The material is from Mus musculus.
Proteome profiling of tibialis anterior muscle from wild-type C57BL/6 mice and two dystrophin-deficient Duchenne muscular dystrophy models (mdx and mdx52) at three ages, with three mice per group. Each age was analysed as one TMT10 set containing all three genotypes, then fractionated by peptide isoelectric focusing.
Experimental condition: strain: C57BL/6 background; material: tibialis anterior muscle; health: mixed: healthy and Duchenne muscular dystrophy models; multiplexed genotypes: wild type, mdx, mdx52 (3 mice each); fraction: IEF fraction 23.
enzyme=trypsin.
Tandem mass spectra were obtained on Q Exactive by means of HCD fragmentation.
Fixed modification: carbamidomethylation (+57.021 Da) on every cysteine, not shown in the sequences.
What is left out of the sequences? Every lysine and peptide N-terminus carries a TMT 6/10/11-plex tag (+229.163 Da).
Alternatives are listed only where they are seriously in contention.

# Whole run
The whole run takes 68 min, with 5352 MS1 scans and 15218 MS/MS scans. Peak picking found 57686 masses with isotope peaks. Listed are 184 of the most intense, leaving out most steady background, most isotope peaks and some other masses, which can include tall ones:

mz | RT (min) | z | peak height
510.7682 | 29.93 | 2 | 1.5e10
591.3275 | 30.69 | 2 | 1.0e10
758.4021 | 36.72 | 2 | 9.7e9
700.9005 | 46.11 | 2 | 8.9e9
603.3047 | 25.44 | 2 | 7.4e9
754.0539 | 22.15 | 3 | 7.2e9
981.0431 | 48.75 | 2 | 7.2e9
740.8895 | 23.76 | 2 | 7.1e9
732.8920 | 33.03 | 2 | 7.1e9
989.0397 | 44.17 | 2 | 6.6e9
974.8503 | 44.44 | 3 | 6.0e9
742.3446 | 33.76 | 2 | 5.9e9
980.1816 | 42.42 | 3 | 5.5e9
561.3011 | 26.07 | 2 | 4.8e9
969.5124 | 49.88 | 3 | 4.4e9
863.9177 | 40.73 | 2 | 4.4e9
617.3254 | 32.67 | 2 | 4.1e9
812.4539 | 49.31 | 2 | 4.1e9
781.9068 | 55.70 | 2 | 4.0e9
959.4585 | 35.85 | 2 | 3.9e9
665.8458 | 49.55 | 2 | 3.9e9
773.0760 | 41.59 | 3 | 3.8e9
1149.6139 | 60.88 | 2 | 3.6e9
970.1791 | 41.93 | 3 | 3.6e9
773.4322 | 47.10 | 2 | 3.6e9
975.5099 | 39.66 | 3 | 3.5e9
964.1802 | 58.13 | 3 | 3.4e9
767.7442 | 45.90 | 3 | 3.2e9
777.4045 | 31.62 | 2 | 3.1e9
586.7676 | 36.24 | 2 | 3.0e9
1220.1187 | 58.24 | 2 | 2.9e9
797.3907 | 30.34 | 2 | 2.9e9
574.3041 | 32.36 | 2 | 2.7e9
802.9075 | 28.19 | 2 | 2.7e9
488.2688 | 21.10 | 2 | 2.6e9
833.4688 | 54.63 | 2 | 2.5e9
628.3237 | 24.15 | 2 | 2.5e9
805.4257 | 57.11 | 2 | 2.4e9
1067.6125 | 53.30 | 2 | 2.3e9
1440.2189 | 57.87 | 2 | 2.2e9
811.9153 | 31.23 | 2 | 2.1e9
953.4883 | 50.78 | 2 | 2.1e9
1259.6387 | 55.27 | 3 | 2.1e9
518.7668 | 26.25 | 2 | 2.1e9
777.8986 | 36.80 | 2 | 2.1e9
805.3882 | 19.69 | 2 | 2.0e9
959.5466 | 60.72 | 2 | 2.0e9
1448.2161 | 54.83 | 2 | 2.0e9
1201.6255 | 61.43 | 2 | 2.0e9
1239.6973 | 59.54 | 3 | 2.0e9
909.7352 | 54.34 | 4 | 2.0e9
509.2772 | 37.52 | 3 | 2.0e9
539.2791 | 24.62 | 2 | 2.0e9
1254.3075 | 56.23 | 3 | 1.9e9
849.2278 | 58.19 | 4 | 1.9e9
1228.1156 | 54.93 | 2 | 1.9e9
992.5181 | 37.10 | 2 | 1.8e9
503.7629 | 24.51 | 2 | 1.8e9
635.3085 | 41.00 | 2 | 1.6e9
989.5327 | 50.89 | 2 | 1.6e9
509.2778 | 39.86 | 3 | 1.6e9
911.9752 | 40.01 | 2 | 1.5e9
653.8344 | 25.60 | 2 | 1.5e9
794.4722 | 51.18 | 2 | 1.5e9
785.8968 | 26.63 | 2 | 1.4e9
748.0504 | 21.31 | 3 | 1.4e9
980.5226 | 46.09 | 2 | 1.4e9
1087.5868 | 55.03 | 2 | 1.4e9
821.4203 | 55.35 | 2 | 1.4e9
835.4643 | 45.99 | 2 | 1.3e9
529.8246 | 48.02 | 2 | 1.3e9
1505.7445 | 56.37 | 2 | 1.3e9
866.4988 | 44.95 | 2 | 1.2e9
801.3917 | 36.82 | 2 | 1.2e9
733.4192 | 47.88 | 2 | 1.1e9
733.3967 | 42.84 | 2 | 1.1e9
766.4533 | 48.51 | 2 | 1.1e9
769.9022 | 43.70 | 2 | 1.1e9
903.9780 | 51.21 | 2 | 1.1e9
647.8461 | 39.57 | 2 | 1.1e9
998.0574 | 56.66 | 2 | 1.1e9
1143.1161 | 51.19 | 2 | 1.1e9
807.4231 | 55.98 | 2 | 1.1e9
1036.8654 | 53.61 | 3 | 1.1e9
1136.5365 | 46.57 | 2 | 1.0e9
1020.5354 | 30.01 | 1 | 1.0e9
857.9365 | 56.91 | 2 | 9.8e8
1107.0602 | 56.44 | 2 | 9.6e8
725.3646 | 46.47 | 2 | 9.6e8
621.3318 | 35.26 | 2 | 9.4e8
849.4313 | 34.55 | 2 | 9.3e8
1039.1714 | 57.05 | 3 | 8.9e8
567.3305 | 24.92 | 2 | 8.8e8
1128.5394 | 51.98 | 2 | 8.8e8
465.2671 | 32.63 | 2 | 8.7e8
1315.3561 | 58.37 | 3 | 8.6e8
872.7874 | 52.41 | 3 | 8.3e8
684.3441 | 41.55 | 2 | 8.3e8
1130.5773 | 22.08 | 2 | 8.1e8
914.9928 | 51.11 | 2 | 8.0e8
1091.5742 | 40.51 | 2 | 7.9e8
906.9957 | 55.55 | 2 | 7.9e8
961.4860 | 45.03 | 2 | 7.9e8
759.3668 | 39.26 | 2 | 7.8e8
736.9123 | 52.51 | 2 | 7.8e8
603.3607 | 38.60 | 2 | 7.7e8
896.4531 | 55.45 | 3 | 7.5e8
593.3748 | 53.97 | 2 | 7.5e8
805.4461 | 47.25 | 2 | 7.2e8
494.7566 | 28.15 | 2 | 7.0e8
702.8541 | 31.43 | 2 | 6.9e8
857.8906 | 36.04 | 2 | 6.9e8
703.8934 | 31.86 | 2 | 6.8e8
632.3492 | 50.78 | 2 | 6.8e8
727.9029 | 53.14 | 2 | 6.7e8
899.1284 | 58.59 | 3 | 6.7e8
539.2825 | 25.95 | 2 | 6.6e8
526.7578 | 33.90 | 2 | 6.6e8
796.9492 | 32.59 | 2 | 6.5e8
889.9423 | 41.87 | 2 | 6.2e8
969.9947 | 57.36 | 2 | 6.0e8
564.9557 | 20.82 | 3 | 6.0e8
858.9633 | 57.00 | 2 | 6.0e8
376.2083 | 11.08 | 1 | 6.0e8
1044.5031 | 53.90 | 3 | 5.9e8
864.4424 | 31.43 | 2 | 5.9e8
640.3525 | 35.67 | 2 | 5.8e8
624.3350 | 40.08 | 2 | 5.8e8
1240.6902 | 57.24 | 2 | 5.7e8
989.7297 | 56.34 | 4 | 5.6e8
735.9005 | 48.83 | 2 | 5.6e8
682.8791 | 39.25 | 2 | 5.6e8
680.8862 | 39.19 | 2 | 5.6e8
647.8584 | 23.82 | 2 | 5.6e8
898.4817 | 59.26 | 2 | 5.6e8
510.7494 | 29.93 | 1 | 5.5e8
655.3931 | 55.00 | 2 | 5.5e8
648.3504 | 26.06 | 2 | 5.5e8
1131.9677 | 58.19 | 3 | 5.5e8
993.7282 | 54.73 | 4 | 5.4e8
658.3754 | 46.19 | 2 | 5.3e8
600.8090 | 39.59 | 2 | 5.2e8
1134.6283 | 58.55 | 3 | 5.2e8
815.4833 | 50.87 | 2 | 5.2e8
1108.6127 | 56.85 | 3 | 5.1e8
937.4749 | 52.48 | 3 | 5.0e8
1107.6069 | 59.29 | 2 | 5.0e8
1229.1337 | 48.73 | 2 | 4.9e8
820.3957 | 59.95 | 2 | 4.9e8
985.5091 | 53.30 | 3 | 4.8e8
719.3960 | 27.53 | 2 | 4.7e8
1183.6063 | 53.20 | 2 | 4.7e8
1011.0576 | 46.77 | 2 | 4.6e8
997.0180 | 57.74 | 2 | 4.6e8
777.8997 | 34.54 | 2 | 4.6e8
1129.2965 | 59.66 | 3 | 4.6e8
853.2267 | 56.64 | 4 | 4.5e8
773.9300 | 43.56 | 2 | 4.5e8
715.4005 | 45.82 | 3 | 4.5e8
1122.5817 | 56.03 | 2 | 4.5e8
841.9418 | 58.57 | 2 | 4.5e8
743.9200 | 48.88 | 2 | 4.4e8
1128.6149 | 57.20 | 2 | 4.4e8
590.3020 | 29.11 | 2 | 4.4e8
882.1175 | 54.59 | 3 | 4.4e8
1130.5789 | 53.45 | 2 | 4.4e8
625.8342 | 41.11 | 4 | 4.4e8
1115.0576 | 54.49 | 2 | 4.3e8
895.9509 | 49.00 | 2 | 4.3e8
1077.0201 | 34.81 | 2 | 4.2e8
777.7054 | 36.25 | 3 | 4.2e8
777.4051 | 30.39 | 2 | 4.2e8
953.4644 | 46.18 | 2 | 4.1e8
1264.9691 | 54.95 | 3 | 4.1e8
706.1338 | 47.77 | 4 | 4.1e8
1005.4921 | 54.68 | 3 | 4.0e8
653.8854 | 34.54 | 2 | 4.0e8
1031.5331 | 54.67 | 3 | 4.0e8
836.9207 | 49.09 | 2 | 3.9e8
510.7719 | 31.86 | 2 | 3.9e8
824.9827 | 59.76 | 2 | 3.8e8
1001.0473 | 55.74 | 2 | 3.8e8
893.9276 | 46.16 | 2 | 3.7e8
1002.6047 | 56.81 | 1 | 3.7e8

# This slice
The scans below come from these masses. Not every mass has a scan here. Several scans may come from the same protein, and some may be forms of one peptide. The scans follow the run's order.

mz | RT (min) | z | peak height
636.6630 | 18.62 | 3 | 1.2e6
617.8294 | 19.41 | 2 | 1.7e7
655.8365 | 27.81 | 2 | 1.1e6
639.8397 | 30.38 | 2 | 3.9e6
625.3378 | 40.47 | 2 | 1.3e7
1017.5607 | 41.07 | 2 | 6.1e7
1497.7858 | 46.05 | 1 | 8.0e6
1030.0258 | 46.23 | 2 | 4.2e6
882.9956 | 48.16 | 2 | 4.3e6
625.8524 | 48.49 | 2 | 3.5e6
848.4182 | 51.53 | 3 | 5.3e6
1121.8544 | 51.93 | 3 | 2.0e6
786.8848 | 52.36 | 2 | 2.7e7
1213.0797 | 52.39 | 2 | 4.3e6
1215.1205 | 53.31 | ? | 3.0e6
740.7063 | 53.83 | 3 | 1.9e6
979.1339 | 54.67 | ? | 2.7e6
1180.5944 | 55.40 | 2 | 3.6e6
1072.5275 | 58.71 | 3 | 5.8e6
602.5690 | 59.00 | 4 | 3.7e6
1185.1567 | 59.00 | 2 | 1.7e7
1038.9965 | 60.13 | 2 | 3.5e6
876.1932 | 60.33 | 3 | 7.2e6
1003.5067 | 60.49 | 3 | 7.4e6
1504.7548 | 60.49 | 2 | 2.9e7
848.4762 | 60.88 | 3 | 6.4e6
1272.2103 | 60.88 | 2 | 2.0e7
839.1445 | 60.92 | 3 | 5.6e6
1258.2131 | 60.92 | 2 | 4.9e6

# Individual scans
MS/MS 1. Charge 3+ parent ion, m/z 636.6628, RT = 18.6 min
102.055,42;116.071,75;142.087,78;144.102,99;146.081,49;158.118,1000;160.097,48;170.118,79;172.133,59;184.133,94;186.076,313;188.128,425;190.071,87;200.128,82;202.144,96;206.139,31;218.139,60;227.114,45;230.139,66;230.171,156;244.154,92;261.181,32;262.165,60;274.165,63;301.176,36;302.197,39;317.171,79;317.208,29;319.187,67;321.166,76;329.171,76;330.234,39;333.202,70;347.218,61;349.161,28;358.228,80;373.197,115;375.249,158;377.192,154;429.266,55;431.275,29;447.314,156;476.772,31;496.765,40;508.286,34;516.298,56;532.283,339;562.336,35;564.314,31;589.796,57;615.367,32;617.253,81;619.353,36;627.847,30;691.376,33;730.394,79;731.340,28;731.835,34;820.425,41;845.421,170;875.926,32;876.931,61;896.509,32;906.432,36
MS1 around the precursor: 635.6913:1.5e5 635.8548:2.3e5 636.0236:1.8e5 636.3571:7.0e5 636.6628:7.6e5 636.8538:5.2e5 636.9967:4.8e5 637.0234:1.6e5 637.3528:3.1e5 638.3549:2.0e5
Annotation:
mz,ion
447.31,y2
562.34,y3
691.38,y4
820.43,y5
532.28,y7^2
589.80,y8^2
358.23,b1
429.27,b2
516.30,b3
615.37,b4
730.39,b5
845.42,b6
731.34,b11^2
330.23,a1
102.06,E immonium
230.17,cleaved tag
731.84,b11^2 M+1
Assignment: QASVDDSREEDKA (almost certain, 99%)
Source protein: Protein phosphatase Slingshot homolog 3 (Ssh3, Q8K330)

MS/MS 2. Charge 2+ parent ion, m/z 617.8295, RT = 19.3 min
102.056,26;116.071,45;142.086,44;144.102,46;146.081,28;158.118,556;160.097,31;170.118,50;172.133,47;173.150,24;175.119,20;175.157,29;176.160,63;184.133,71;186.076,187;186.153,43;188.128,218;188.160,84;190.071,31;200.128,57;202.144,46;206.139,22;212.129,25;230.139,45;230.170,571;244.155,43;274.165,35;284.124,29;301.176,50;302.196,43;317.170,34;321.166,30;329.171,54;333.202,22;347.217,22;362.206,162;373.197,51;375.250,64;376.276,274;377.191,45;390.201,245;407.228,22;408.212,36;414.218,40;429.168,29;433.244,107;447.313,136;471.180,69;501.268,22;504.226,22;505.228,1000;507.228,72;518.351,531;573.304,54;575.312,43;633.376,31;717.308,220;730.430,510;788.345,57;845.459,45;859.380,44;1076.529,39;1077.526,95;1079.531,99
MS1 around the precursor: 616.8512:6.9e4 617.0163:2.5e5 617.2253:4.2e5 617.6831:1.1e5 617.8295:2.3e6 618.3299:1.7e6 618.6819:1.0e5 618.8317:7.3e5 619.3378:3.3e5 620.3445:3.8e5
Annotation:
mz,ion
376.28,y1
447.31,y2
518.35,y3
633.38,y4
730.43,y5
845.46,y6
390.20,b1
505.23,b2
717.31,b4
788.35,b5
859.38,b6
362.21,a1
284.12,internal-PDA
230.17,cleaved tag
Assignment: CDPDAAK (almost certain, 99%)
Source protein: Inorganic pyrophosphatase (Ppa1, Q9D819)

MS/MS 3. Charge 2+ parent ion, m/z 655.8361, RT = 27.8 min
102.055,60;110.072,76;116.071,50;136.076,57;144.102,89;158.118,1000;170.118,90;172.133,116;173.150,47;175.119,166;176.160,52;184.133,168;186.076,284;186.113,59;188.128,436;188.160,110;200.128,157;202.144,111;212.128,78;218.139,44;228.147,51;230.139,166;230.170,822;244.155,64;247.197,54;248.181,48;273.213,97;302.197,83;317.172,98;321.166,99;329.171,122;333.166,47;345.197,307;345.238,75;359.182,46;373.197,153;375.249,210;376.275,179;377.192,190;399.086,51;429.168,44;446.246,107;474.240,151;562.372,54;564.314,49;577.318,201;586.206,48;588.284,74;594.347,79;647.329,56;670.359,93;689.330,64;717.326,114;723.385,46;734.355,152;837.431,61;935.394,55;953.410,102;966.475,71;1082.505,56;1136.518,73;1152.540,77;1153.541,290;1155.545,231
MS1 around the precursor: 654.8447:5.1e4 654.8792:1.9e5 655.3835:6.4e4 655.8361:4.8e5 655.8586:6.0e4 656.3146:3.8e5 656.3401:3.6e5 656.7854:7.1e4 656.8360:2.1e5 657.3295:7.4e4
Annotation:
mz,ion
376.28,y1
594.35,y2
837.43,y5
966.48,y6
345.20,b1
474.24,b2
717.33,b5
935.39,b6
577.32,y2-NH3
446.25,a2
689.33,a5
102.06,E immonium
230.17,cleaved tag
Assignment: DEEGGW[Dioxidation]K (highly likely, 90%)
Source protein: Geminin coiled-coil domain-containing protein 1 (Gmnc, Q3URY2)

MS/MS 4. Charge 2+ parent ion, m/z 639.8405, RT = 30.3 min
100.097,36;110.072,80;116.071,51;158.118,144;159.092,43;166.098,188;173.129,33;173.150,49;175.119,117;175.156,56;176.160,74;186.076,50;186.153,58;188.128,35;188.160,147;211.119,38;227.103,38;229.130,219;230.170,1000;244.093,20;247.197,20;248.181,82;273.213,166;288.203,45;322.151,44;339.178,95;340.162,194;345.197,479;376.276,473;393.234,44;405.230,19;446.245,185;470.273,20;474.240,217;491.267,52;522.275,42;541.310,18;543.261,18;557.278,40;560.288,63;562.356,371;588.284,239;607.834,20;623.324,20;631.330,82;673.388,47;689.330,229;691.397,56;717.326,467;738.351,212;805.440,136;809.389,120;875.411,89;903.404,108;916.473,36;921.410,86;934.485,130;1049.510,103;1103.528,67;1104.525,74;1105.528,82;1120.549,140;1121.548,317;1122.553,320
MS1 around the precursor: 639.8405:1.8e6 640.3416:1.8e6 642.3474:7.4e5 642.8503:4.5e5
Against scan 3, this peptide measures about 31.99 Da lighter. Recurring here: scan 3's b1, b2, b5 and y1. Shifted by that mass: scan 3's b6 to 903.40, y2 to 562.36, y5 to 805.44, y6 to 934.49.
Annotation:
mz,ion
376.28,y1
562.36,y2
805.44,y5
934.49,y6
345.20,b1
474.24,b2
717.33,b5
903.40,b6
916.47,y6-H2O
446.25,a2
689.33,a5
875.41,a6
631.33,parent-NH3^2
244.09,internal-EGG
159.09,W immonium
230.17,cleaved tag
Assignment: DEEGGWK (more likely than not, 75%)
Source protein: Geminin coiled-coil domain-containing protein 1 (Gmnc, Q3URY2), if the peptide is right

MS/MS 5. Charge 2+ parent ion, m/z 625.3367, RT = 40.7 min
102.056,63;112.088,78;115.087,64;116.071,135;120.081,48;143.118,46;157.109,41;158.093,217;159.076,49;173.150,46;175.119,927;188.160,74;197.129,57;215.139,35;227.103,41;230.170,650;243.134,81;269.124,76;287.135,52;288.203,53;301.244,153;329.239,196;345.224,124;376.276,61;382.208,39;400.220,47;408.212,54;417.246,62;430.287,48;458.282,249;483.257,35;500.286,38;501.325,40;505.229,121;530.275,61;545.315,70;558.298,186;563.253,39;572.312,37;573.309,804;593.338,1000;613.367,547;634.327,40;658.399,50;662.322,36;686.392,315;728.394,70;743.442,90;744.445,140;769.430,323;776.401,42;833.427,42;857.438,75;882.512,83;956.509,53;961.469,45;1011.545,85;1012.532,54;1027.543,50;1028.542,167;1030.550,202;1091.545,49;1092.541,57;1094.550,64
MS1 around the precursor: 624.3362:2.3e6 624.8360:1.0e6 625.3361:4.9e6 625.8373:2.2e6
Annotation:
mz,ion
175.12,y1
417.25,y3
329.24,b1
458.28,b2
573.31,b3
686.39,b4
833.43,b5
157.11,y1-H2O
158.09,y1-NH3
287.14,y2-NH3
400.22,y3-NH3
500.29,y4-CH4SO
613.37,y5-CH4SO
728.39,y6-CH4SO
857.44,y7-CH4SO
769.43,b5-CH4SO
882.51,b6-CH4SO
301.24,a1
430.29,a2
545.32,a3
658.40,a4
593.34,parent-CH4SO^2
102.06,E immonium
112.09,R-NH3 immonium
230.17,cleaved tag
Assignment: VEDLM[Oxidation]LER (almost certain, 99%)
Source protein: Laminin subunit beta-1 (Lamb1, P02469)

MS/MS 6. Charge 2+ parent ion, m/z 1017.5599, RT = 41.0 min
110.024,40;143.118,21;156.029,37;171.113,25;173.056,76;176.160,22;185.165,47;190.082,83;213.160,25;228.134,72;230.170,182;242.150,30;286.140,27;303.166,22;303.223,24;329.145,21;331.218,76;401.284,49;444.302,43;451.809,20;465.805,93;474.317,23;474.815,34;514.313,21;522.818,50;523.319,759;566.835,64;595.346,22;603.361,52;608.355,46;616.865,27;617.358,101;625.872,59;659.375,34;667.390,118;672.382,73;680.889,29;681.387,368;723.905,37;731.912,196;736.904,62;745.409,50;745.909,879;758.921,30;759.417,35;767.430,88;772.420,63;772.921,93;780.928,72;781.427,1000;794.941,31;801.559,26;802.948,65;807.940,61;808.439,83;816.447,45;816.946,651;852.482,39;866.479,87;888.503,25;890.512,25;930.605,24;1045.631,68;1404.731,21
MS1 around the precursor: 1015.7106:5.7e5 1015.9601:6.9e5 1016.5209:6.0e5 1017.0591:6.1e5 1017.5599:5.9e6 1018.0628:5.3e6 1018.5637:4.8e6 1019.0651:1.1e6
Annotation:
mz,ion
190.08,y2
303.17,y3
331.22,b1
444.30,b2
801.56,b3
930.61,b4
1045.63,b5
617.36,b7^2
681.39,b8^2
745.91,b9^2
781.43,b10^2
816.95,b11^2
866.48,b12^2
173.06,y2-NH3
286.14,y3-NH3
608.36,b7-H2O^2
672.38,b8-H2O^2
736.90,b9-H2O^2
772.42,b10-H2O^2
772.92,b10-NH3^2
807.94,b11-H2O^2
808.44,b11-NH3^2
303.22,a1
143.12,internal-AV-CO
171.11,internal-AV
185.17,internal-VL-CO
213.16,internal-VL
228.13,internal-LN
242.15,internal-AAV
329.15,internal-QEA
230.17,cleaved tag
Assignment: TLKEDSTQEAAVLNG (almost certain, 99%)
Source protein: RNA-binding protein FXR1 (Fxr1, Q61584)

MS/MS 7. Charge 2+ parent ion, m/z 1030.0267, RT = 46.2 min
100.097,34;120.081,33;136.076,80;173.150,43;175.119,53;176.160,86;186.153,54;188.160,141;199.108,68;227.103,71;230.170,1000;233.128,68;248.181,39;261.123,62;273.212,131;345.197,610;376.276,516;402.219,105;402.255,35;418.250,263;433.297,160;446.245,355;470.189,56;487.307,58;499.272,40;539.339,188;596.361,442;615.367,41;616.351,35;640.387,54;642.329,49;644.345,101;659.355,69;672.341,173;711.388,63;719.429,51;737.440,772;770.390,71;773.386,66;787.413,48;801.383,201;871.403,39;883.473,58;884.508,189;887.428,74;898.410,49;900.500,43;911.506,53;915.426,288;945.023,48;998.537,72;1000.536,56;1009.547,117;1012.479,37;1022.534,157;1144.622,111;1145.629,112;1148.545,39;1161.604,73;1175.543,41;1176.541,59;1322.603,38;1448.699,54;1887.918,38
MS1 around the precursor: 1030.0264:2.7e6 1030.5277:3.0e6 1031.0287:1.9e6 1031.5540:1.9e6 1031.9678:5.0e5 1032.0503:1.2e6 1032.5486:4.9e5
Annotation:
mz,ion
376.28,y1
539.34,y2
640.39,y3
737.44,y4
884.51,y5
1144.62,y7
345.20,b1
446.25,b2
672.34,b4
801.38,b5
915.43,b6
1012.48,b7
1175.54,b8
1322.60,b9
719.43,y4-H2O
418.25,a2
644.35,a4
773.39,a5
887.43,a6
199.11,internal-TP
227.10,internal-PE
233.13,internal-PY-CO
261.12,internal-PY
470.19,internal-PEEN
120.08,F immonium
136.08,Y immonium
230.17,cleaved tag
1145.63,y7 M+1
1176.54,b8 M+1
Assignment: DTPEENPYFPTYK (almost certain, 99%)
Source protein: Sorbin and SH3 domain containing 1 (Sorbs1, A0A5F8MPJ2)

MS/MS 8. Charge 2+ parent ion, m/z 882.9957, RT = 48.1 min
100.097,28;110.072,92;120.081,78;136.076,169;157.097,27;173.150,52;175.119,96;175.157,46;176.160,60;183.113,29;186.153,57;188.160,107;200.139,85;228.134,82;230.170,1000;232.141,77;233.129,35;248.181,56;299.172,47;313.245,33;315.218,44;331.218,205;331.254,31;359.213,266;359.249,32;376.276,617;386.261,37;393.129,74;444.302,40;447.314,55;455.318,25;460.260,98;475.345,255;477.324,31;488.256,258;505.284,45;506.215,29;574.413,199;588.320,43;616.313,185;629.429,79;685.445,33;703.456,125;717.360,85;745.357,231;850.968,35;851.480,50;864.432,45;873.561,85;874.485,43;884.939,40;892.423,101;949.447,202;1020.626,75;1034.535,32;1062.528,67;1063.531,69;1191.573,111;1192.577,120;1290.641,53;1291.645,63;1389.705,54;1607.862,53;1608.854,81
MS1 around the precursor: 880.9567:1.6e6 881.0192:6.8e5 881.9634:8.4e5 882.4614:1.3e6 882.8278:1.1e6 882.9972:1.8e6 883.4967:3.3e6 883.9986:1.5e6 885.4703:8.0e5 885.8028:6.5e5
Annotation:
mz,ion
376.28,y1
475.35,y2
574.41,y3
703.46,y4
873.56,y6
1020.63,y7
359.21,b1
488.26,b2
616.31,b3
745.36,b4
892.42,b5
949.45,b6
1062.53,b7
1191.57,b8
1290.64,b9
1389.71,b10
359.25,y1-NH3
685.45,y4-H2O
331.22,a1
460.26,a2
588.32,a3
717.36,a4
864.43,a5
1034.54,a7
874.49,parent-NH3^2
120.08,F immonium
230.17,cleaved tag
1063.53,b7 M+1
1192.58,b8 M+1
1291.65,b9 M+1
Assignment: EEQEFGIEVVK (almost certain, 99%)
Source protein: Protein cereblon (Crbn, Q8C7D2)

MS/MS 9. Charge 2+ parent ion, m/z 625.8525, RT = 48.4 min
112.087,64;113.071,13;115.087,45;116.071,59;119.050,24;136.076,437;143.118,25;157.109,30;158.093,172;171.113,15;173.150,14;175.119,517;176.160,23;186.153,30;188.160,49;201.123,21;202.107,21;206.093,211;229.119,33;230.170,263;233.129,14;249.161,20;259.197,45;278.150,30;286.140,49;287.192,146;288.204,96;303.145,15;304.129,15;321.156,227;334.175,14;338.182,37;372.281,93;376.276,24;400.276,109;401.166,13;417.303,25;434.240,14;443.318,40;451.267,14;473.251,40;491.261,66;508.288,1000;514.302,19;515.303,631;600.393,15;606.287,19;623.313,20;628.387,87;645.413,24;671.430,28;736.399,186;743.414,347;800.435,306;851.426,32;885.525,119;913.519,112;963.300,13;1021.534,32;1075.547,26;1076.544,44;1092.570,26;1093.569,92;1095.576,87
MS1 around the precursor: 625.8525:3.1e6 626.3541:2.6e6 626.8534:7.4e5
Annotation:
mz,ion
175.12,y1
338.18,y2
451.27,y3
508.29,y4
623.31,y5
736.40,y6
851.43,y7
287.19,b1
400.28,b2
515.30,b3
628.39,b4
743.41,b5
800.44,b6
913.52,b7
157.11,y1-H2O
158.09,y1-NH3
321.16,y2-NH3
434.24,y3-NH3
491.26,y4-NH3
606.29,y5-NH3
259.20,a1
372.28,a2
600.39,a4
885.53,a7
143.12,internal-GL-CO
171.11,internal-GL
201.12,internal-LD-CO
229.12,internal-LD
286.14,internal-IDG
334.18,internal-GLY
401.17,internal-DIDG
112.09,R-NH3 immonium
136.08,Y immonium
230.17,cleaved tag
Assignment: GLDIDGLYR (almost certain, 99%)
Source protein: Rho GTPase-activating protein 27 (Arhgap27, A2AB59)

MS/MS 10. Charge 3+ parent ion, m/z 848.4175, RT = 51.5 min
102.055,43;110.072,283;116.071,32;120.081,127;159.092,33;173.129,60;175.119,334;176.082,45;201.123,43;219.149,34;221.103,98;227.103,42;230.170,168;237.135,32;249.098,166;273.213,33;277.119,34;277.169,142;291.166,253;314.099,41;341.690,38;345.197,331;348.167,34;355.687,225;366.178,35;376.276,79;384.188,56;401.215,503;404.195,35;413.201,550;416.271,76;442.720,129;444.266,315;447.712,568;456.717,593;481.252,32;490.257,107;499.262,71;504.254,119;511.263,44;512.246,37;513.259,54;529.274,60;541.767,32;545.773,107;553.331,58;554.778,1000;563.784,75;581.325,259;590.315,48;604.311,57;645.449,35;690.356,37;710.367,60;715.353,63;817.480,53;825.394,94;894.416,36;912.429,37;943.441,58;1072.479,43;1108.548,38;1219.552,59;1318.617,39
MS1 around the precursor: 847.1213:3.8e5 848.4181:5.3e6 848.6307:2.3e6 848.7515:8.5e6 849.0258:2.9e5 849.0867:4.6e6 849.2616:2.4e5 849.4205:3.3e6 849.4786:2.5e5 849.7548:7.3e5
Annotation:
mz,ion
175.12,y1
401.22,y3
529.27,y4
715.35,y5
943.44,y7
1072.48,y8
1219.55,y9
1318.62,y10
345.20,b1
444.27,b2
581.33,b3
291.17,b3^2
710.37,b4
355.69,b4^2
825.39,b5
413.20,b5^2
912.43,b6
456.72,b6^2
513.26,b7^2
563.78,b8^2
384.19,y3-NH3
511.26,y4-H2O
512.25,y4-NH3
404.20,b5-H2O^2
894.42,b6-H2O
447.71,b6-H2O^2
504.25,b7-H2O^2
1108.55,b8-H2O
554.78,b8-H2O^2
604.31,b9-H2O^2
416.27,a2
553.33,a3
173.13,internal-SL-CO
201.12,internal-SL
227.10,internal-PE
237.14,internal-VH
277.12,internal-FE
348.17,internal-VHE-H2O
366.18,internal-VHE
102.06,E immonium
110.07,H immonium
120.08,F immonium
159.09,W immonium
230.17,cleaved tag
Assignment: DVHEDSLTVVFENNWQPER (almost certain, 99%)
Source protein: RNA-binding protein FXR1 (Fxr1, Q61584)

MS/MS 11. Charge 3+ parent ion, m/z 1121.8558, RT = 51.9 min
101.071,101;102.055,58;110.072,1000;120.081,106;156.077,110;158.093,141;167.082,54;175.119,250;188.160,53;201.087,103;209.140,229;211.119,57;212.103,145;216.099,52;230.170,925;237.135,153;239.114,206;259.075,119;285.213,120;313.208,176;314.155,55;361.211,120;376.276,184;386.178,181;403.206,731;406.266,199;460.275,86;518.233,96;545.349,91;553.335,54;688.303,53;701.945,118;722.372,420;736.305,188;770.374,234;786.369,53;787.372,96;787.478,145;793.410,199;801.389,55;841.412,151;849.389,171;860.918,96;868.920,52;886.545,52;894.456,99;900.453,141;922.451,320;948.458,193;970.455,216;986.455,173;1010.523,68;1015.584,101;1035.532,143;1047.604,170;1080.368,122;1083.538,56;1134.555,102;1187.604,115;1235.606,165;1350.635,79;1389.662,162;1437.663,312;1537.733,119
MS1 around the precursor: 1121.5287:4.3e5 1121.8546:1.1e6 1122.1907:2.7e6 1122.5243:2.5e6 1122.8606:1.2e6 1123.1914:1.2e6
Annotation:
mz,ion
175.12,y1
403.21,y3
518.23,y4
736.31,y6
849.39,y7
948.46,y8
1134.56,y10
1235.61,y11
1350.64,y12
1437.66,y13
361.21,b1
770.37,b4
841.41,b5
970.46,b6
1083.54,b7
158.09,y1-NH3
386.18,y3-NH3
201.09,internal-AE
216.10,internal-SQ
101.07,Q immonium
102.06,E immonium
110.07,H immonium
120.08,F immonium
230.17,cleaved tag
Assignment: MFFDAELSQM[Oxidation]QTH[Oxidation]VSDTSVVLSMDNNR (almost certain, 99%)
Source protein: Keratin, type II cytoskeletal 5 (Krt5, Q922U2) (or a close relative), a common contaminant

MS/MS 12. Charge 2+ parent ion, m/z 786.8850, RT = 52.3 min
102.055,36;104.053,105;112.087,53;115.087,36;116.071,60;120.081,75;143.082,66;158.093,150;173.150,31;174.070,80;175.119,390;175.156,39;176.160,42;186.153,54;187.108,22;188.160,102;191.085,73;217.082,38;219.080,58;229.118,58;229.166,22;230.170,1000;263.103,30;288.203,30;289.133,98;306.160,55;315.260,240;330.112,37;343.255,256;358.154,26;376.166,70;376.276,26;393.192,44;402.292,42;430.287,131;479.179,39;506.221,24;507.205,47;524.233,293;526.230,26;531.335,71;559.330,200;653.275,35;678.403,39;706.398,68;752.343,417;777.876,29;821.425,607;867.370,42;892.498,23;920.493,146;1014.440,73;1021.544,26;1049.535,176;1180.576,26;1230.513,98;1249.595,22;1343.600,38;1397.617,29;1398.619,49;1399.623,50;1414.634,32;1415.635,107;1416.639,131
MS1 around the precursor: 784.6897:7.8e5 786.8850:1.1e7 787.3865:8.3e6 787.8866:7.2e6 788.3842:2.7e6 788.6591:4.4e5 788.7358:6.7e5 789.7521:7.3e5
Annotation:
mz,ion
175.12,y1
306.16,y2
393.19,y3
524.23,y4
653.28,y5
752.34,y6
867.37,y7
1014.44,y8
1230.51,y10
343.26,b1
430.29,b2
559.33,b3
706.40,b4
821.43,b5
920.49,b6
1049.54,b7
1180.58,b8
158.09,y1-NH3
289.13,y2-NH3
376.17,y3-NH3
506.22,y4-H2O
507.21,y4-NH3
1249.60,b9-H2O
315.26,a1
402.29,a2
531.34,a3
678.40,a4
892.50,a6
1021.54,a7
777.88,parent-H2O^2
191.09,internal-MS-CO
217.08,internal-SE
219.08,internal-MS
229.12,internal-VE
263.10,internal-FD
479.18,internal-SEFD
102.06,E immonium
104.05,M immonium
112.09,R-NH3 immonium
120.08,F immonium
230.17,cleaved tag
Assignment: LSEFDVEMSMR (almost certain, 99%)
Source protein: Thimet oligopeptidase (Thop1, Q8C1A5)

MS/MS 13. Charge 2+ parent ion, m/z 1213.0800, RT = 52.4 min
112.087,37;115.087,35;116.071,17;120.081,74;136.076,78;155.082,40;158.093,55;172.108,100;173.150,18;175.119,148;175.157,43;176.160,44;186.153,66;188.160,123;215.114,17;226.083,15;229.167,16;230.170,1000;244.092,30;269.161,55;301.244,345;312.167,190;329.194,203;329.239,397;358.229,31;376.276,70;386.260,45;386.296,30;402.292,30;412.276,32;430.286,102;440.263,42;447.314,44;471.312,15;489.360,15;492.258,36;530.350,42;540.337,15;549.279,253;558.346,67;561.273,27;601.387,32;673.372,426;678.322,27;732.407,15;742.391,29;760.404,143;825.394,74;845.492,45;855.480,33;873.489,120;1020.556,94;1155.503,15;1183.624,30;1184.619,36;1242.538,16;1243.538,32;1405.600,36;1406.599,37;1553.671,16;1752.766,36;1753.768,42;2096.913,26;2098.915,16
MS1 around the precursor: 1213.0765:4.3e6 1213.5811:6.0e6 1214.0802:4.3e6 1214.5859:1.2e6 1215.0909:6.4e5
Annotation:
mz,ion
175.12,y1
329.19,y3
492.26,y4
549.28,y5
678.32,y6
825.39,y7
1155.50,y10
1242.54,y11
1405.60,y12
2096.91,y18
329.24,b1
430.29,b2
558.35,b3
673.37,b4
760.40,b5
873.49,b6
1020.56,b7
1183.62,b8
158.09,y1-NH3
215.11,y2-NH3
312.17,y3-NH3
412.28,b2-H2O
540.34,b3-H2O
742.39,b5-H2O
855.48,b6-H2O
301.24,a1
402.29,a2
530.35,a3
732.41,a5
845.49,a6
155.08,internal-PG
244.09,internal-QD
112.09,R-NH3 immonium
120.08,F immonium
136.08,Y immonium
230.17,cleaved tag
1184.62,b8 M+1
1406.60,y12 M+1
Assignment: VTQDSLFYSSNEFEGYPGR (almost certain, 99%)
Source protein: Prolyl endopeptidase FAP (Fap, P97321)

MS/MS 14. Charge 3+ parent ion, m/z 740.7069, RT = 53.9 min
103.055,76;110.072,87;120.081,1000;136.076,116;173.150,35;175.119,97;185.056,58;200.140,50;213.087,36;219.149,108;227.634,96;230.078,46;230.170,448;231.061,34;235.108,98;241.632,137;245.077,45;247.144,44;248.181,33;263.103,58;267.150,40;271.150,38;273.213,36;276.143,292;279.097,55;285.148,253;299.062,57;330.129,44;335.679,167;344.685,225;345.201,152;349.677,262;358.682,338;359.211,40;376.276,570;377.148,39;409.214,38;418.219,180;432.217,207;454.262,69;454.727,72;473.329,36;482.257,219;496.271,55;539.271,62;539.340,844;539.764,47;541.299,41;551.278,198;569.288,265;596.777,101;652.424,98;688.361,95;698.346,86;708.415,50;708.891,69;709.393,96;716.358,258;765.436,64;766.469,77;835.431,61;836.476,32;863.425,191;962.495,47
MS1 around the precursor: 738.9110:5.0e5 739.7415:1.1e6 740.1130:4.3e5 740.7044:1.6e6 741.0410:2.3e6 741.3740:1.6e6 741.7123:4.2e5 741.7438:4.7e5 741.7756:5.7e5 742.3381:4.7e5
Annotation:
mz,ion
376.28,y1
539.34,y2
652.42,y3
766.47,y4
345.20,b1
482.26,b2
241.63,b2^2
569.29,b3
285.15,b3^2
716.36,b4
358.68,b4^2
863.43,b5
432.22,b5^2
962.50,b6
596.78,b8^2
551.28,b3-H2O
276.14,b3-H2O^2
698.35,b4-H2O
349.68,b4-H2O^2
454.26,a2
541.30,a3
688.36,a4
835.43,a5
219.15,internal-FV-CO
230.08,internal-DN
231.06,internal-DD
235.11,internal-SF
247.14,internal-FV
263.10,internal-DF
330.13,internal-VDD
377.15,internal-FDN
110.07,H immonium
120.08,F immonium
136.08,Y immonium
230.17,cleaved tag
Assignment: DHSFFVDDFDNLYK (almost certain, 99%)
Source protein: Vitrin (Vit, Q8VHI5)

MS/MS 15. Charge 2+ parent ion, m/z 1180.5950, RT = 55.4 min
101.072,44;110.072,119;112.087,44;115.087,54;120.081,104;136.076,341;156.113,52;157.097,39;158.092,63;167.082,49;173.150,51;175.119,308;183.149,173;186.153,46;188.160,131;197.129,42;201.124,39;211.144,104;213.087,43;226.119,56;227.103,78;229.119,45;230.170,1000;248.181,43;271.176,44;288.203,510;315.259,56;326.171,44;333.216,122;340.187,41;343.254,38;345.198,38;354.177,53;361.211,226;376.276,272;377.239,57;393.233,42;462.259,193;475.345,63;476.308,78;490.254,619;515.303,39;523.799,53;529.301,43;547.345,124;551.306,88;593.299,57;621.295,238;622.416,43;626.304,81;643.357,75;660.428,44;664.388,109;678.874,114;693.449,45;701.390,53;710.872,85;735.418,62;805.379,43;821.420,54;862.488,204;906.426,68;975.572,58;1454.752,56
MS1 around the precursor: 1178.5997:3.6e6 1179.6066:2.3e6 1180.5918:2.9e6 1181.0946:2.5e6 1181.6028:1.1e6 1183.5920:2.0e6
Annotation:
mz,ion
175.12,y1
288.20,y2
1454.75,y12
361.21,b1
490.25,b2
621.30,b3
805.38,b5
906.43,b6
158.09,y1-NH3
271.18,y2-NH3
333.22,a1
462.26,a2
593.30,a3
354.18,internal-PQQ
101.07,Q immonium
112.09,R-NH3 immonium
230.17,cleaved tag
Assignment: MEMPSTPQQLQNLTEDIR (highly likely, 90%)
Source protein: Laminin subunit beta-1 (Lamb1, P02469)

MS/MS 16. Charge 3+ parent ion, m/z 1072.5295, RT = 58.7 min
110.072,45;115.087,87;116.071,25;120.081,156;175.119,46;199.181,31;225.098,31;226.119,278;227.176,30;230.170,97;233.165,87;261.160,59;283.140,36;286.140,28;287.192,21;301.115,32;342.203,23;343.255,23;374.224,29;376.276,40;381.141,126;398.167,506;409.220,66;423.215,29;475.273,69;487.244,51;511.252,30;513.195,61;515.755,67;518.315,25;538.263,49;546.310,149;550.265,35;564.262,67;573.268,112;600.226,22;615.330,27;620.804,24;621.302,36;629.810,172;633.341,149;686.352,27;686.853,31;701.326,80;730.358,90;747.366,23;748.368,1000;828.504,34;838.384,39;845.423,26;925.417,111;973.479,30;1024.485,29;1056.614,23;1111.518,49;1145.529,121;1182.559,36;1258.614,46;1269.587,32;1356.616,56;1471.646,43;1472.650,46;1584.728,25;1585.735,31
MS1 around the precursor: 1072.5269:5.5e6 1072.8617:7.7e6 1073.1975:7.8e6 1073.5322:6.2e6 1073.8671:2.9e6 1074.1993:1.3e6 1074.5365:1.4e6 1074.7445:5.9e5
Annotation:
mz,ion
175.12,y1
409.22,y3
538.26,y4
701.33,y5
838.38,y6
925.42,y7
1024.49,y8
1111.52,y9
1182.56,y10
1269.59,y11
1356.62,y12
1471.65,y13
1584.73,y14
287.19,b1
374.22,b2
475.27,b3
546.31,b4
633.34,b5
748.37,b6
845.42,b7
973.48,b8
1145.53,b10
1258.61,b11
615.33,b5-H2O
730.36,b6-H2O
518.32,a4
199.18,internal-LL-CO
225.10,internal-SH
226.12,internal-PQ
227.18,internal-LL
233.17,internal-LF-CO
261.16,internal-LF
283.14,internal-PQG
286.14,internal-GDL
301.12,internal-QGD
342.20,internal-DLL
398.17,internal-DPQG
511.25,internal-PQGDL
110.07,H immonium
120.08,F immonium
230.17,cleaved tag
1472.65,y13 M+1
1585.74,y14 M+1
Assignment: GSTASDPQGDLLFLLDSSASVSHYEFSR (almost certain, 99%)
Source protein: von Willebrand factor A domain-containing protein 1 (Vwa1, Q8R2Z5)

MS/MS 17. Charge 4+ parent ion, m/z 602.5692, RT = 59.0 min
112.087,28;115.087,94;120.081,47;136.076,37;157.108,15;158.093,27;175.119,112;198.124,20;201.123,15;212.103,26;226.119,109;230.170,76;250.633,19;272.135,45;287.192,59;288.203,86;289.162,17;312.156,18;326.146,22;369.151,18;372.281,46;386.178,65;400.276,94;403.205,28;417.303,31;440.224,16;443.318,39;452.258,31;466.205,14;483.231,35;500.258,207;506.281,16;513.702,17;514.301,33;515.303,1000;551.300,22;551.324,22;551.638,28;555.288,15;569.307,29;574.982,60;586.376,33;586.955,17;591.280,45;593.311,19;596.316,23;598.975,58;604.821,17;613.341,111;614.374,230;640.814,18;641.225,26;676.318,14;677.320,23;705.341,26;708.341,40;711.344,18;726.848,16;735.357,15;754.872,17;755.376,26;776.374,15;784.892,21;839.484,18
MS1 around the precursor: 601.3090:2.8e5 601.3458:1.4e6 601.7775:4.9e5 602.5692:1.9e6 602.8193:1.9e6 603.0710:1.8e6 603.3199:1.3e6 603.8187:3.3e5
Annotation:
mz,ion
175.12,y1
289.16,y2
403.21,y3
500.26,y4
250.63,y4^2
613.34,y5
735.36,y12^2
784.89,y13^2
287.19,b1
400.28,b2
515.30,b3
614.37,b4
839.48,b6
157.11,y1-H2O
158.09,y1-NH3
272.14,y2-NH3
386.18,y3-NH3
483.23,y4-NH3
596.32,y5-NH3
513.70,y8-NH3^2
726.85,y12-NH3^2
776.37,y13-NH3^2
372.28,a2
586.38,a4
198.12,internal-PQ-CO
201.12,internal-SL
212.10,internal-PN
226.12,internal-PQ
312.16,internal-DVP
326.15,internal-PNN
112.09,R-NH3 immonium
136.08,Y immonium
230.17,cleaved tag
Assignment: GLDVPQVSLIINYDLPNNR with a calcium ion in place of two protons (+37.947 Da) (unlocalised) (highly likely, 90%)
Source protein: Eukaryotic initiation factor 4A-III (Eif4a3, Q91VC3)

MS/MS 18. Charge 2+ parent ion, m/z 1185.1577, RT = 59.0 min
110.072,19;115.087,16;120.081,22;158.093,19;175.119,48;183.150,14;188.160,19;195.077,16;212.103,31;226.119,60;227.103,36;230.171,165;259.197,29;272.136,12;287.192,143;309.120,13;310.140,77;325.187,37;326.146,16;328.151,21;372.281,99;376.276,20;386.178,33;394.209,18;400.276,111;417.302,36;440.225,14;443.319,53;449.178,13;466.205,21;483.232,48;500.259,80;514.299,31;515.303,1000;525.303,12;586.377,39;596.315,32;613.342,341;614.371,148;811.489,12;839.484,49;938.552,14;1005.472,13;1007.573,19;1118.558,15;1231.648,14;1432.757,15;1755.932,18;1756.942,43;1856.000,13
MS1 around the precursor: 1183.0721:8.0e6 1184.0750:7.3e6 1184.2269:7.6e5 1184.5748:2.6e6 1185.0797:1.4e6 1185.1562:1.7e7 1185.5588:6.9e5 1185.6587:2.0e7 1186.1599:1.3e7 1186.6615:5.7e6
Compared with scan 17, the neutral mass is about 37.95 Da lighter. Shared peaks include that scan's b1, b2, b3, b4, b6, y1, y4 and y5.
Annotation:
mz,ion
175.12,y1
500.26,y4
613.34,y5
1005.47,y8
1118.56,y9
1231.65,y10
1755.93,y15
287.19,b1
400.28,b2
515.30,b3
614.37,b4
839.48,b6
938.55,b7
158.09,y1-NH3
272.14,y2-NH3
386.18,y3-NH3
483.23,y4-NH3
596.32,y5-NH3
1007.57,b8-H2O
259.20,a1
372.28,a2
586.38,a4
811.49,a6
212.10,internal-PN
226.12,internal-PQ
325.19,internal-VPQ
326.15,internal-PNN
525.30,internal-PQVSL
230.17,cleaved tag
Assignment: GLDVPQVSLIINYDLPNNR (almost certain, 99%)
Source protein: Eukaryotic initiation factor 4A-III (Eif4a3, Q91VC3)

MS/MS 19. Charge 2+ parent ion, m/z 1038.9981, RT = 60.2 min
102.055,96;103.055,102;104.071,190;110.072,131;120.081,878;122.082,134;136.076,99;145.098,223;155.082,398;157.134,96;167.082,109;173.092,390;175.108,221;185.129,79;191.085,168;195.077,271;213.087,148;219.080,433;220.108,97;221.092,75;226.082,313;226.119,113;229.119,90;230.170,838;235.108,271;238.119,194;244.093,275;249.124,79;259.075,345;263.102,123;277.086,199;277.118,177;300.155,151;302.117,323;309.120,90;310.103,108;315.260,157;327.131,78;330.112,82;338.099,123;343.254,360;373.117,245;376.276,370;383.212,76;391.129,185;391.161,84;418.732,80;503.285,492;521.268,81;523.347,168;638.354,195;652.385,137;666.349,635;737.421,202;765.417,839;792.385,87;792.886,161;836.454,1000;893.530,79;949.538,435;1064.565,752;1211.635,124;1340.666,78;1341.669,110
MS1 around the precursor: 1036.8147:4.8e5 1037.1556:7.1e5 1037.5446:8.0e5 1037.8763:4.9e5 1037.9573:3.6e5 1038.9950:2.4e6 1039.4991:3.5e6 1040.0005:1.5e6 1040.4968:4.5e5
Annotation:
mz,ion
343.25,b1
503.29,b2
666.35,b3
765.42,b4
836.45,b5
949.54,b6
1064.57,b7
1211.64,b8
1340.67,b9
315.26,a1
638.35,a3
737.42,a4
300.16,internal-ALD
102.06,E immonium
120.08,F immonium
136.08,Y immonium
230.17,cleaved tag
1341.67,b9 M+1
Assignment: LCYVALDFEQEM[Oxidation]ATAA (almost certain, 99%)
Source protein: Actin, cytoplasmic 2 (Actg1, P63260) (or a close relative)

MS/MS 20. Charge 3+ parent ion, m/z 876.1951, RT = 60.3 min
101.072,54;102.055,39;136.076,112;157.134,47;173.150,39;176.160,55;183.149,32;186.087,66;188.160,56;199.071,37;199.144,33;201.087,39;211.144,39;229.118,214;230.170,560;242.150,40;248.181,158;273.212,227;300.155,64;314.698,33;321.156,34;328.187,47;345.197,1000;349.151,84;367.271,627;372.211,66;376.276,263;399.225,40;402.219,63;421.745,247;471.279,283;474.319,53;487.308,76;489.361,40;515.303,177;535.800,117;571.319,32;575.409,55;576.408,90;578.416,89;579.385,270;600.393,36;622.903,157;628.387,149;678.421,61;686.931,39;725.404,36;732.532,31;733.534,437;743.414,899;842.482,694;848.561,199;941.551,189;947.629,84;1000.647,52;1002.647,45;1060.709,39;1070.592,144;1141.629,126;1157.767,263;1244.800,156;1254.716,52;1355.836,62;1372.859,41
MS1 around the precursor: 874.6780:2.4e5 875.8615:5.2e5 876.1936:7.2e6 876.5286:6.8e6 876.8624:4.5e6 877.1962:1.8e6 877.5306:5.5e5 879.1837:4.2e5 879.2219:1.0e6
Annotation:
mz,ion
376.28,y1
733.53,y2
367.27,y2^2
848.56,y3
947.63,y4
474.32,y4^2
1060.71,y5
1157.77,y6
579.39,y6^2
1244.80,y7
622.90,y7^2
1372.86,y8
686.93,y8^2
345.20,b1
402.22,b2
515.30,b3
628.39,b4
743.41,b5
842.48,b6
941.55,b7
1070.59,b8
1141.63,b9
1254.72,b10
1355.84,y8-NH3
678.42,y8-NH3^2
725.40,b5-H2O
487.31,a3
600.39,a4
183.15,internal-PL-CO
199.14,internal-VV
201.09,internal-EA
211.14,internal-PL
229.12,internal-LD
242.15,internal-LQ
300.16,internal-VEA
328.19,internal-LDV
399.23,internal-GLLD
101.07,Q immonium
102.06,E immonium
230.17,cleaved tag
Assignment: DGLLDVVEALQSPLVDKK (almost certain, 99%)
Source protein: Acyl-coenzyme A thioesterase 2, mitochondrial (Acot2, Q9QYR9)

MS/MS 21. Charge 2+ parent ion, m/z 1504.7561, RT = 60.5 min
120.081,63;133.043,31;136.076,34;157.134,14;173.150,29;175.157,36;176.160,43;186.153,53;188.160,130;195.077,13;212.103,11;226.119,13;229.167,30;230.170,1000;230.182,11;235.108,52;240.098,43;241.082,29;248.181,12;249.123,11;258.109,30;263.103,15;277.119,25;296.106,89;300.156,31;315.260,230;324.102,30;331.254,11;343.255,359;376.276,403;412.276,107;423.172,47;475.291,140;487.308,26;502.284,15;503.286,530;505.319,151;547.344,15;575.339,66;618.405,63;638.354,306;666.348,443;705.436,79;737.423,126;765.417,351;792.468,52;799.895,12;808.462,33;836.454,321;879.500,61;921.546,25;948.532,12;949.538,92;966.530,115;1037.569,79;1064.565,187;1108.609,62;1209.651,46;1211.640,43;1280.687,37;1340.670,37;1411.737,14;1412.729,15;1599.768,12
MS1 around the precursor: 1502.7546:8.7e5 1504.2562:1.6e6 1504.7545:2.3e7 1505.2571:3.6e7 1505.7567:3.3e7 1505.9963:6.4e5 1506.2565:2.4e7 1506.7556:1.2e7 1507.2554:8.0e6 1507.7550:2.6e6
Relative to scan 19, this peptide measures about 931.52 Da heavier. Recurring here: scan 19's b2, b3, b4, b5, b6, b7, b8 and b9.
Annotation:
mz,ion
376.28,y1
505.32,y2
618.41,y3
705.44,y4
792.47,y5
879.50,y6
966.53,y7
1037.57,y8
1108.61,y9
1209.65,y10
1280.69,y11
1411.74,y12
343.26,b1
503.29,b2
666.35,b3
765.42,b4
836.45,b5
949.54,b6
1064.57,b7
1211.64,b8
1340.67,b9
487.31,y2-H2O
315.26,a1
475.29,a2
638.35,a3
737.42,a4
808.46,a5
921.55,a6
235.11,internal-DF-CO
240.10,internal-EQ-H2O
249.12,internal-FE-CO
258.11,internal-EQ
263.10,internal-DF
277.12,internal-FE
296.11,internal-CY-CO
300.16,internal-ALD
324.10,internal-CY
423.17,internal-CYV
120.08,F immonium
133.04,C(cam) immonium
136.08,Y immonium
230.17,cleaved tag
1412.73,y12 M+1
Assignment: LCYVALDFEQEMATAASSSSLEK (almost certain, 99%)
Source protein: Actin, cytoplasmic 2 (Actg1, P63260) (or a close relative)

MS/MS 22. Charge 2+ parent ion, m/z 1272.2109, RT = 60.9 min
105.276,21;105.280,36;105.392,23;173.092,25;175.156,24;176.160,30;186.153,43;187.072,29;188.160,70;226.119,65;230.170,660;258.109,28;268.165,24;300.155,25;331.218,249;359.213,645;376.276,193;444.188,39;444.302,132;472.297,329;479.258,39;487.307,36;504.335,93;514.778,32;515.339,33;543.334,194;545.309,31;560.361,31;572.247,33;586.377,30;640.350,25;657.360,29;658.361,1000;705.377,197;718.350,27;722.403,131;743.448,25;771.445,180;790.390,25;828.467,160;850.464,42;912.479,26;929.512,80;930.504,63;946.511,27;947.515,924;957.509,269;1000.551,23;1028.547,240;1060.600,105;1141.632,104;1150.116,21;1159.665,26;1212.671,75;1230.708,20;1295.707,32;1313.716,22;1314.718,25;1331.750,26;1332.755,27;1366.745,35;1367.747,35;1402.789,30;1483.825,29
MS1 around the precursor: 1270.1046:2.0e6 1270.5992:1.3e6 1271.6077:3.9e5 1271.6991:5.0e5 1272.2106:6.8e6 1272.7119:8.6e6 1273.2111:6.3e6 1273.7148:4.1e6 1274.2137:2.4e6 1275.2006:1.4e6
Annotation:
mz,ion
376.28,y1
504.34,y2
722.40,y3
850.46,y4
947.52,y5
1060.60,y6
1159.67,y7
1230.71,y8
1331.75,y9
1402.79,y10
359.21,b1
472.30,b2
543.33,b3
658.36,b4
771.45,b5
828.47,b6
957.51,b7
1028.55,b8
1141.63,b9
1212.67,b10
1313.72,b11
1483.83,b13
487.31,y2-NH3
705.38,y3-NH3
1314.72,y9-NH3
640.35,b4-H2O
1295.71,b11-H2O
1366.75,b12-H2O
331.22,a1
444.30,a2
515.34,a3
743.45,a5
929.51,a7
1000.55,a8
173.09,internal-AT
187.07,internal-AD
226.12,internal-PQ
258.11,internal-GEA
300.16,internal-IAD
444.19,internal-PQW[Dioxidation]
572.25,internal-PQW[Dioxidation]Q
230.17,cleaved tag
1332.76,y9 M+1
1367.75,b12-H2O M+1
Assignment: EIADLGEALATAVIPQW[Dioxidation]QK (highly likely, 90%)
Source protein: Alanine--tRNA ligase, cytoplasmic (Aars1, Q8BGQ7)

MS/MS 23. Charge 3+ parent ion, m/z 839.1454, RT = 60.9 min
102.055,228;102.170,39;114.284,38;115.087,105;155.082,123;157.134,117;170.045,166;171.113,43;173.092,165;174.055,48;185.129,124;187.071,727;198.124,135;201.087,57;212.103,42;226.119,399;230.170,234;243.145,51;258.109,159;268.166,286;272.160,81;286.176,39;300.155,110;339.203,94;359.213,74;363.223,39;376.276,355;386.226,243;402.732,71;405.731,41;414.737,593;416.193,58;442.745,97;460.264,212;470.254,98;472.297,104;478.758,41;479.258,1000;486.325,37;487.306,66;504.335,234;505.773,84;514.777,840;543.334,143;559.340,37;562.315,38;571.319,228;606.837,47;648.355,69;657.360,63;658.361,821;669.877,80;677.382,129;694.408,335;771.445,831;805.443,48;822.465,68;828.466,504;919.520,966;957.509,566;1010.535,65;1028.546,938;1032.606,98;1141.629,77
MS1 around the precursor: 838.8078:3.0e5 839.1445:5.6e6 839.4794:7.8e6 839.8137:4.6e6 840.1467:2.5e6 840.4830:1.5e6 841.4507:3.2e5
Against scan 22, this peptide measures about 27.99 Da lighter. The peaks in common include that scan's b4, b5, b6, b7, b8, b9, y1 and y2. Moved by the same mass: that scan's y3 to 694.41, y4 to 822.47, y5 to 919.52, y6 to 1032.61.
Annotation:
mz,ion
376.28,y1
504.34,y2
694.41,y3
822.47,y4
919.52,y5
460.26,y5^2
1032.61,y6
359.21,b1
472.30,b2
543.33,b3
658.36,b4
771.45,b5
828.47,b6
957.51,b7
1028.55,b8
1141.63,b9
486.33,y2-H2O
487.31,y2-NH3
677.38,y3-NH3
805.44,y4-NH3
1010.54,b8-H2O
155.08,internal-AT-H2O
157.13,internal-IA-CO
171.11,internal-LG
173.09,internal-AT
185.13,internal-IA
187.07,internal-AD
198.12,internal-PQ-CO
201.09,internal-EA
226.12,internal-PQ
258.11,internal-GEA
268.17,internal-LAT-H2O
272.16,internal-TAV
286.18,internal-LAT
300.16,internal-IAD
339.20,internal-IPQ
416.19,internal-PQW[Trp->Kynurenin]
102.06,E immonium
230.17,cleaved tag
Assignment: EIADLGEALATAVIPQW[Trp->Kynurenin]QK (highly likely, 90%)
Source protein: Alanine--tRNA ligase, cytoplasmic (Aars1, Q8BGQ7)

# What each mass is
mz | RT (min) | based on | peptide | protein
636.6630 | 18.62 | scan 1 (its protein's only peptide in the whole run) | QASVDDSREEDKA | Ssh3 (rests on one peptide)
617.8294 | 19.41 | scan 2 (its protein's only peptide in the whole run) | CDPDAAK | Ppa1 (rests on one peptide)
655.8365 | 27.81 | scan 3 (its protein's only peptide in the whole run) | DEEGGW[Dioxidation]K | Gmnc (rests on one peptide)
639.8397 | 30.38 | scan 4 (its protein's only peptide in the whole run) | DEEGGWK (uncertain) | Gmnc, if the peptide is right (rests on one peptide)
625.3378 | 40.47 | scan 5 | VEDLM[Oxidation]LER | Lamb1
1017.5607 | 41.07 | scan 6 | TLKEDSTQEAAVLNG | Fxr1
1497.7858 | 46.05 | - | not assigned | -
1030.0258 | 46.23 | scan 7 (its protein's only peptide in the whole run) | DTPEENPYFPTYK | Sorbs1 (rests on one peptide)
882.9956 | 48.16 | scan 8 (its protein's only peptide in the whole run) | EEQEFGIEVVK | Crbn (rests on one peptide)
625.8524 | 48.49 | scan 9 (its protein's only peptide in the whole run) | GLDIDGLYR | Arhgap27 (rests on one peptide)
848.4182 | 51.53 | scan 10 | DVHEDSLTVVFENNWQPER | Fxr1
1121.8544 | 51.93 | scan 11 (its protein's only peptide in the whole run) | MFFDAELSQM[Oxidation]QTH[Oxidation]VSDTSVVLSMDNNR | Krt5 (or a close relative), a contaminant (rests on one peptide)
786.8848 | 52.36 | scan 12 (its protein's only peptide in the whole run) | LSEFDVEMSMR | Thop1 (rests on one peptide)
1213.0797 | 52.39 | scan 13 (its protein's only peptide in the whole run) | VTQDSLFYSSNEFEGYPGR | Fap (rests on one peptide)
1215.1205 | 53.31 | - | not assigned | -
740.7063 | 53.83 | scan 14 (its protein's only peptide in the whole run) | DHSFFVDDFDNLYK | Vit (rests on one peptide)
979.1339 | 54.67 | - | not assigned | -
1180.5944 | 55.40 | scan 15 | MEMPSTPQQLQNLTEDIR | Lamb1
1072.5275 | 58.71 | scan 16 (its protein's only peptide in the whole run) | GSTASDPQGDLLFLLDSSASVSHYEFSR | Vwa1 (rests on one peptide)
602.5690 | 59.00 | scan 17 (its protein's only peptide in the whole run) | GLDVPQVSLIINYDLPNNR with a calcium ion in place of two protons (+37.947 Da); the site is not settled | Eif4a3 (rests on one peptide)
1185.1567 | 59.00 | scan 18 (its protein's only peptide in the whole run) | GLDVPQVSLIINYDLPNNR | Eif4a3 (rests on one peptide)
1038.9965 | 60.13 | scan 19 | LCYVALDFEQEM[Oxidation]ATAA | Actg1 (or a close relative)
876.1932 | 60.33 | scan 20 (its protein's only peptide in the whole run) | DGLLDVVEALQSPLVDKK | Acot2 (rests on one peptide)
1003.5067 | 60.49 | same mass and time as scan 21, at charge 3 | LCYVALDFEQEMATAASSSSLEK | Actg1 (or a close relative)
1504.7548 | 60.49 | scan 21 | LCYVALDFEQEMATAASSSSLEK | Actg1 (or a close relative)
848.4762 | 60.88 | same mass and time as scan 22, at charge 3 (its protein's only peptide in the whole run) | EIADLGEALATAVIPQW[Dioxidation]QK | Aars1 (rests on one peptide)
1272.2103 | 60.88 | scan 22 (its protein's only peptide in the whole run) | EIADLGEALATAVIPQW[Dioxidation]QK | Aars1 (rests on one peptide)
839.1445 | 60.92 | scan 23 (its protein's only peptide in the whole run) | EIADLGEALATAVIPQW[Trp->Kynurenin]QK | Aars1 (rests on one peptide)
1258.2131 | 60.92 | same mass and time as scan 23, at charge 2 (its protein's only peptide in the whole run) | EIADLGEALATAVIPQW[Trp->Kynurenin]QK | Aars1 (rests on one peptide)

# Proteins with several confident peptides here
- Scans 5 and 15: 2 peptides of Laminin subunit beta-1 (Lamb1, P02469). These scans cover residues 1356-1363 and 1531-1548 of its 1786 residues.
- Scans 6 and 10: 2 peptides of RNA-binding protein FXR1 (Fxr1, Q61584). These scans cover residues 22-40 and 661-675 of its 677 residues.
- Scans 19 and 21: 2 peptides of Actin, cytoplasmic 2 (Actg1, P63260). These scans cover residues 216-238 of its 375 residues. Each could also come from a close relative.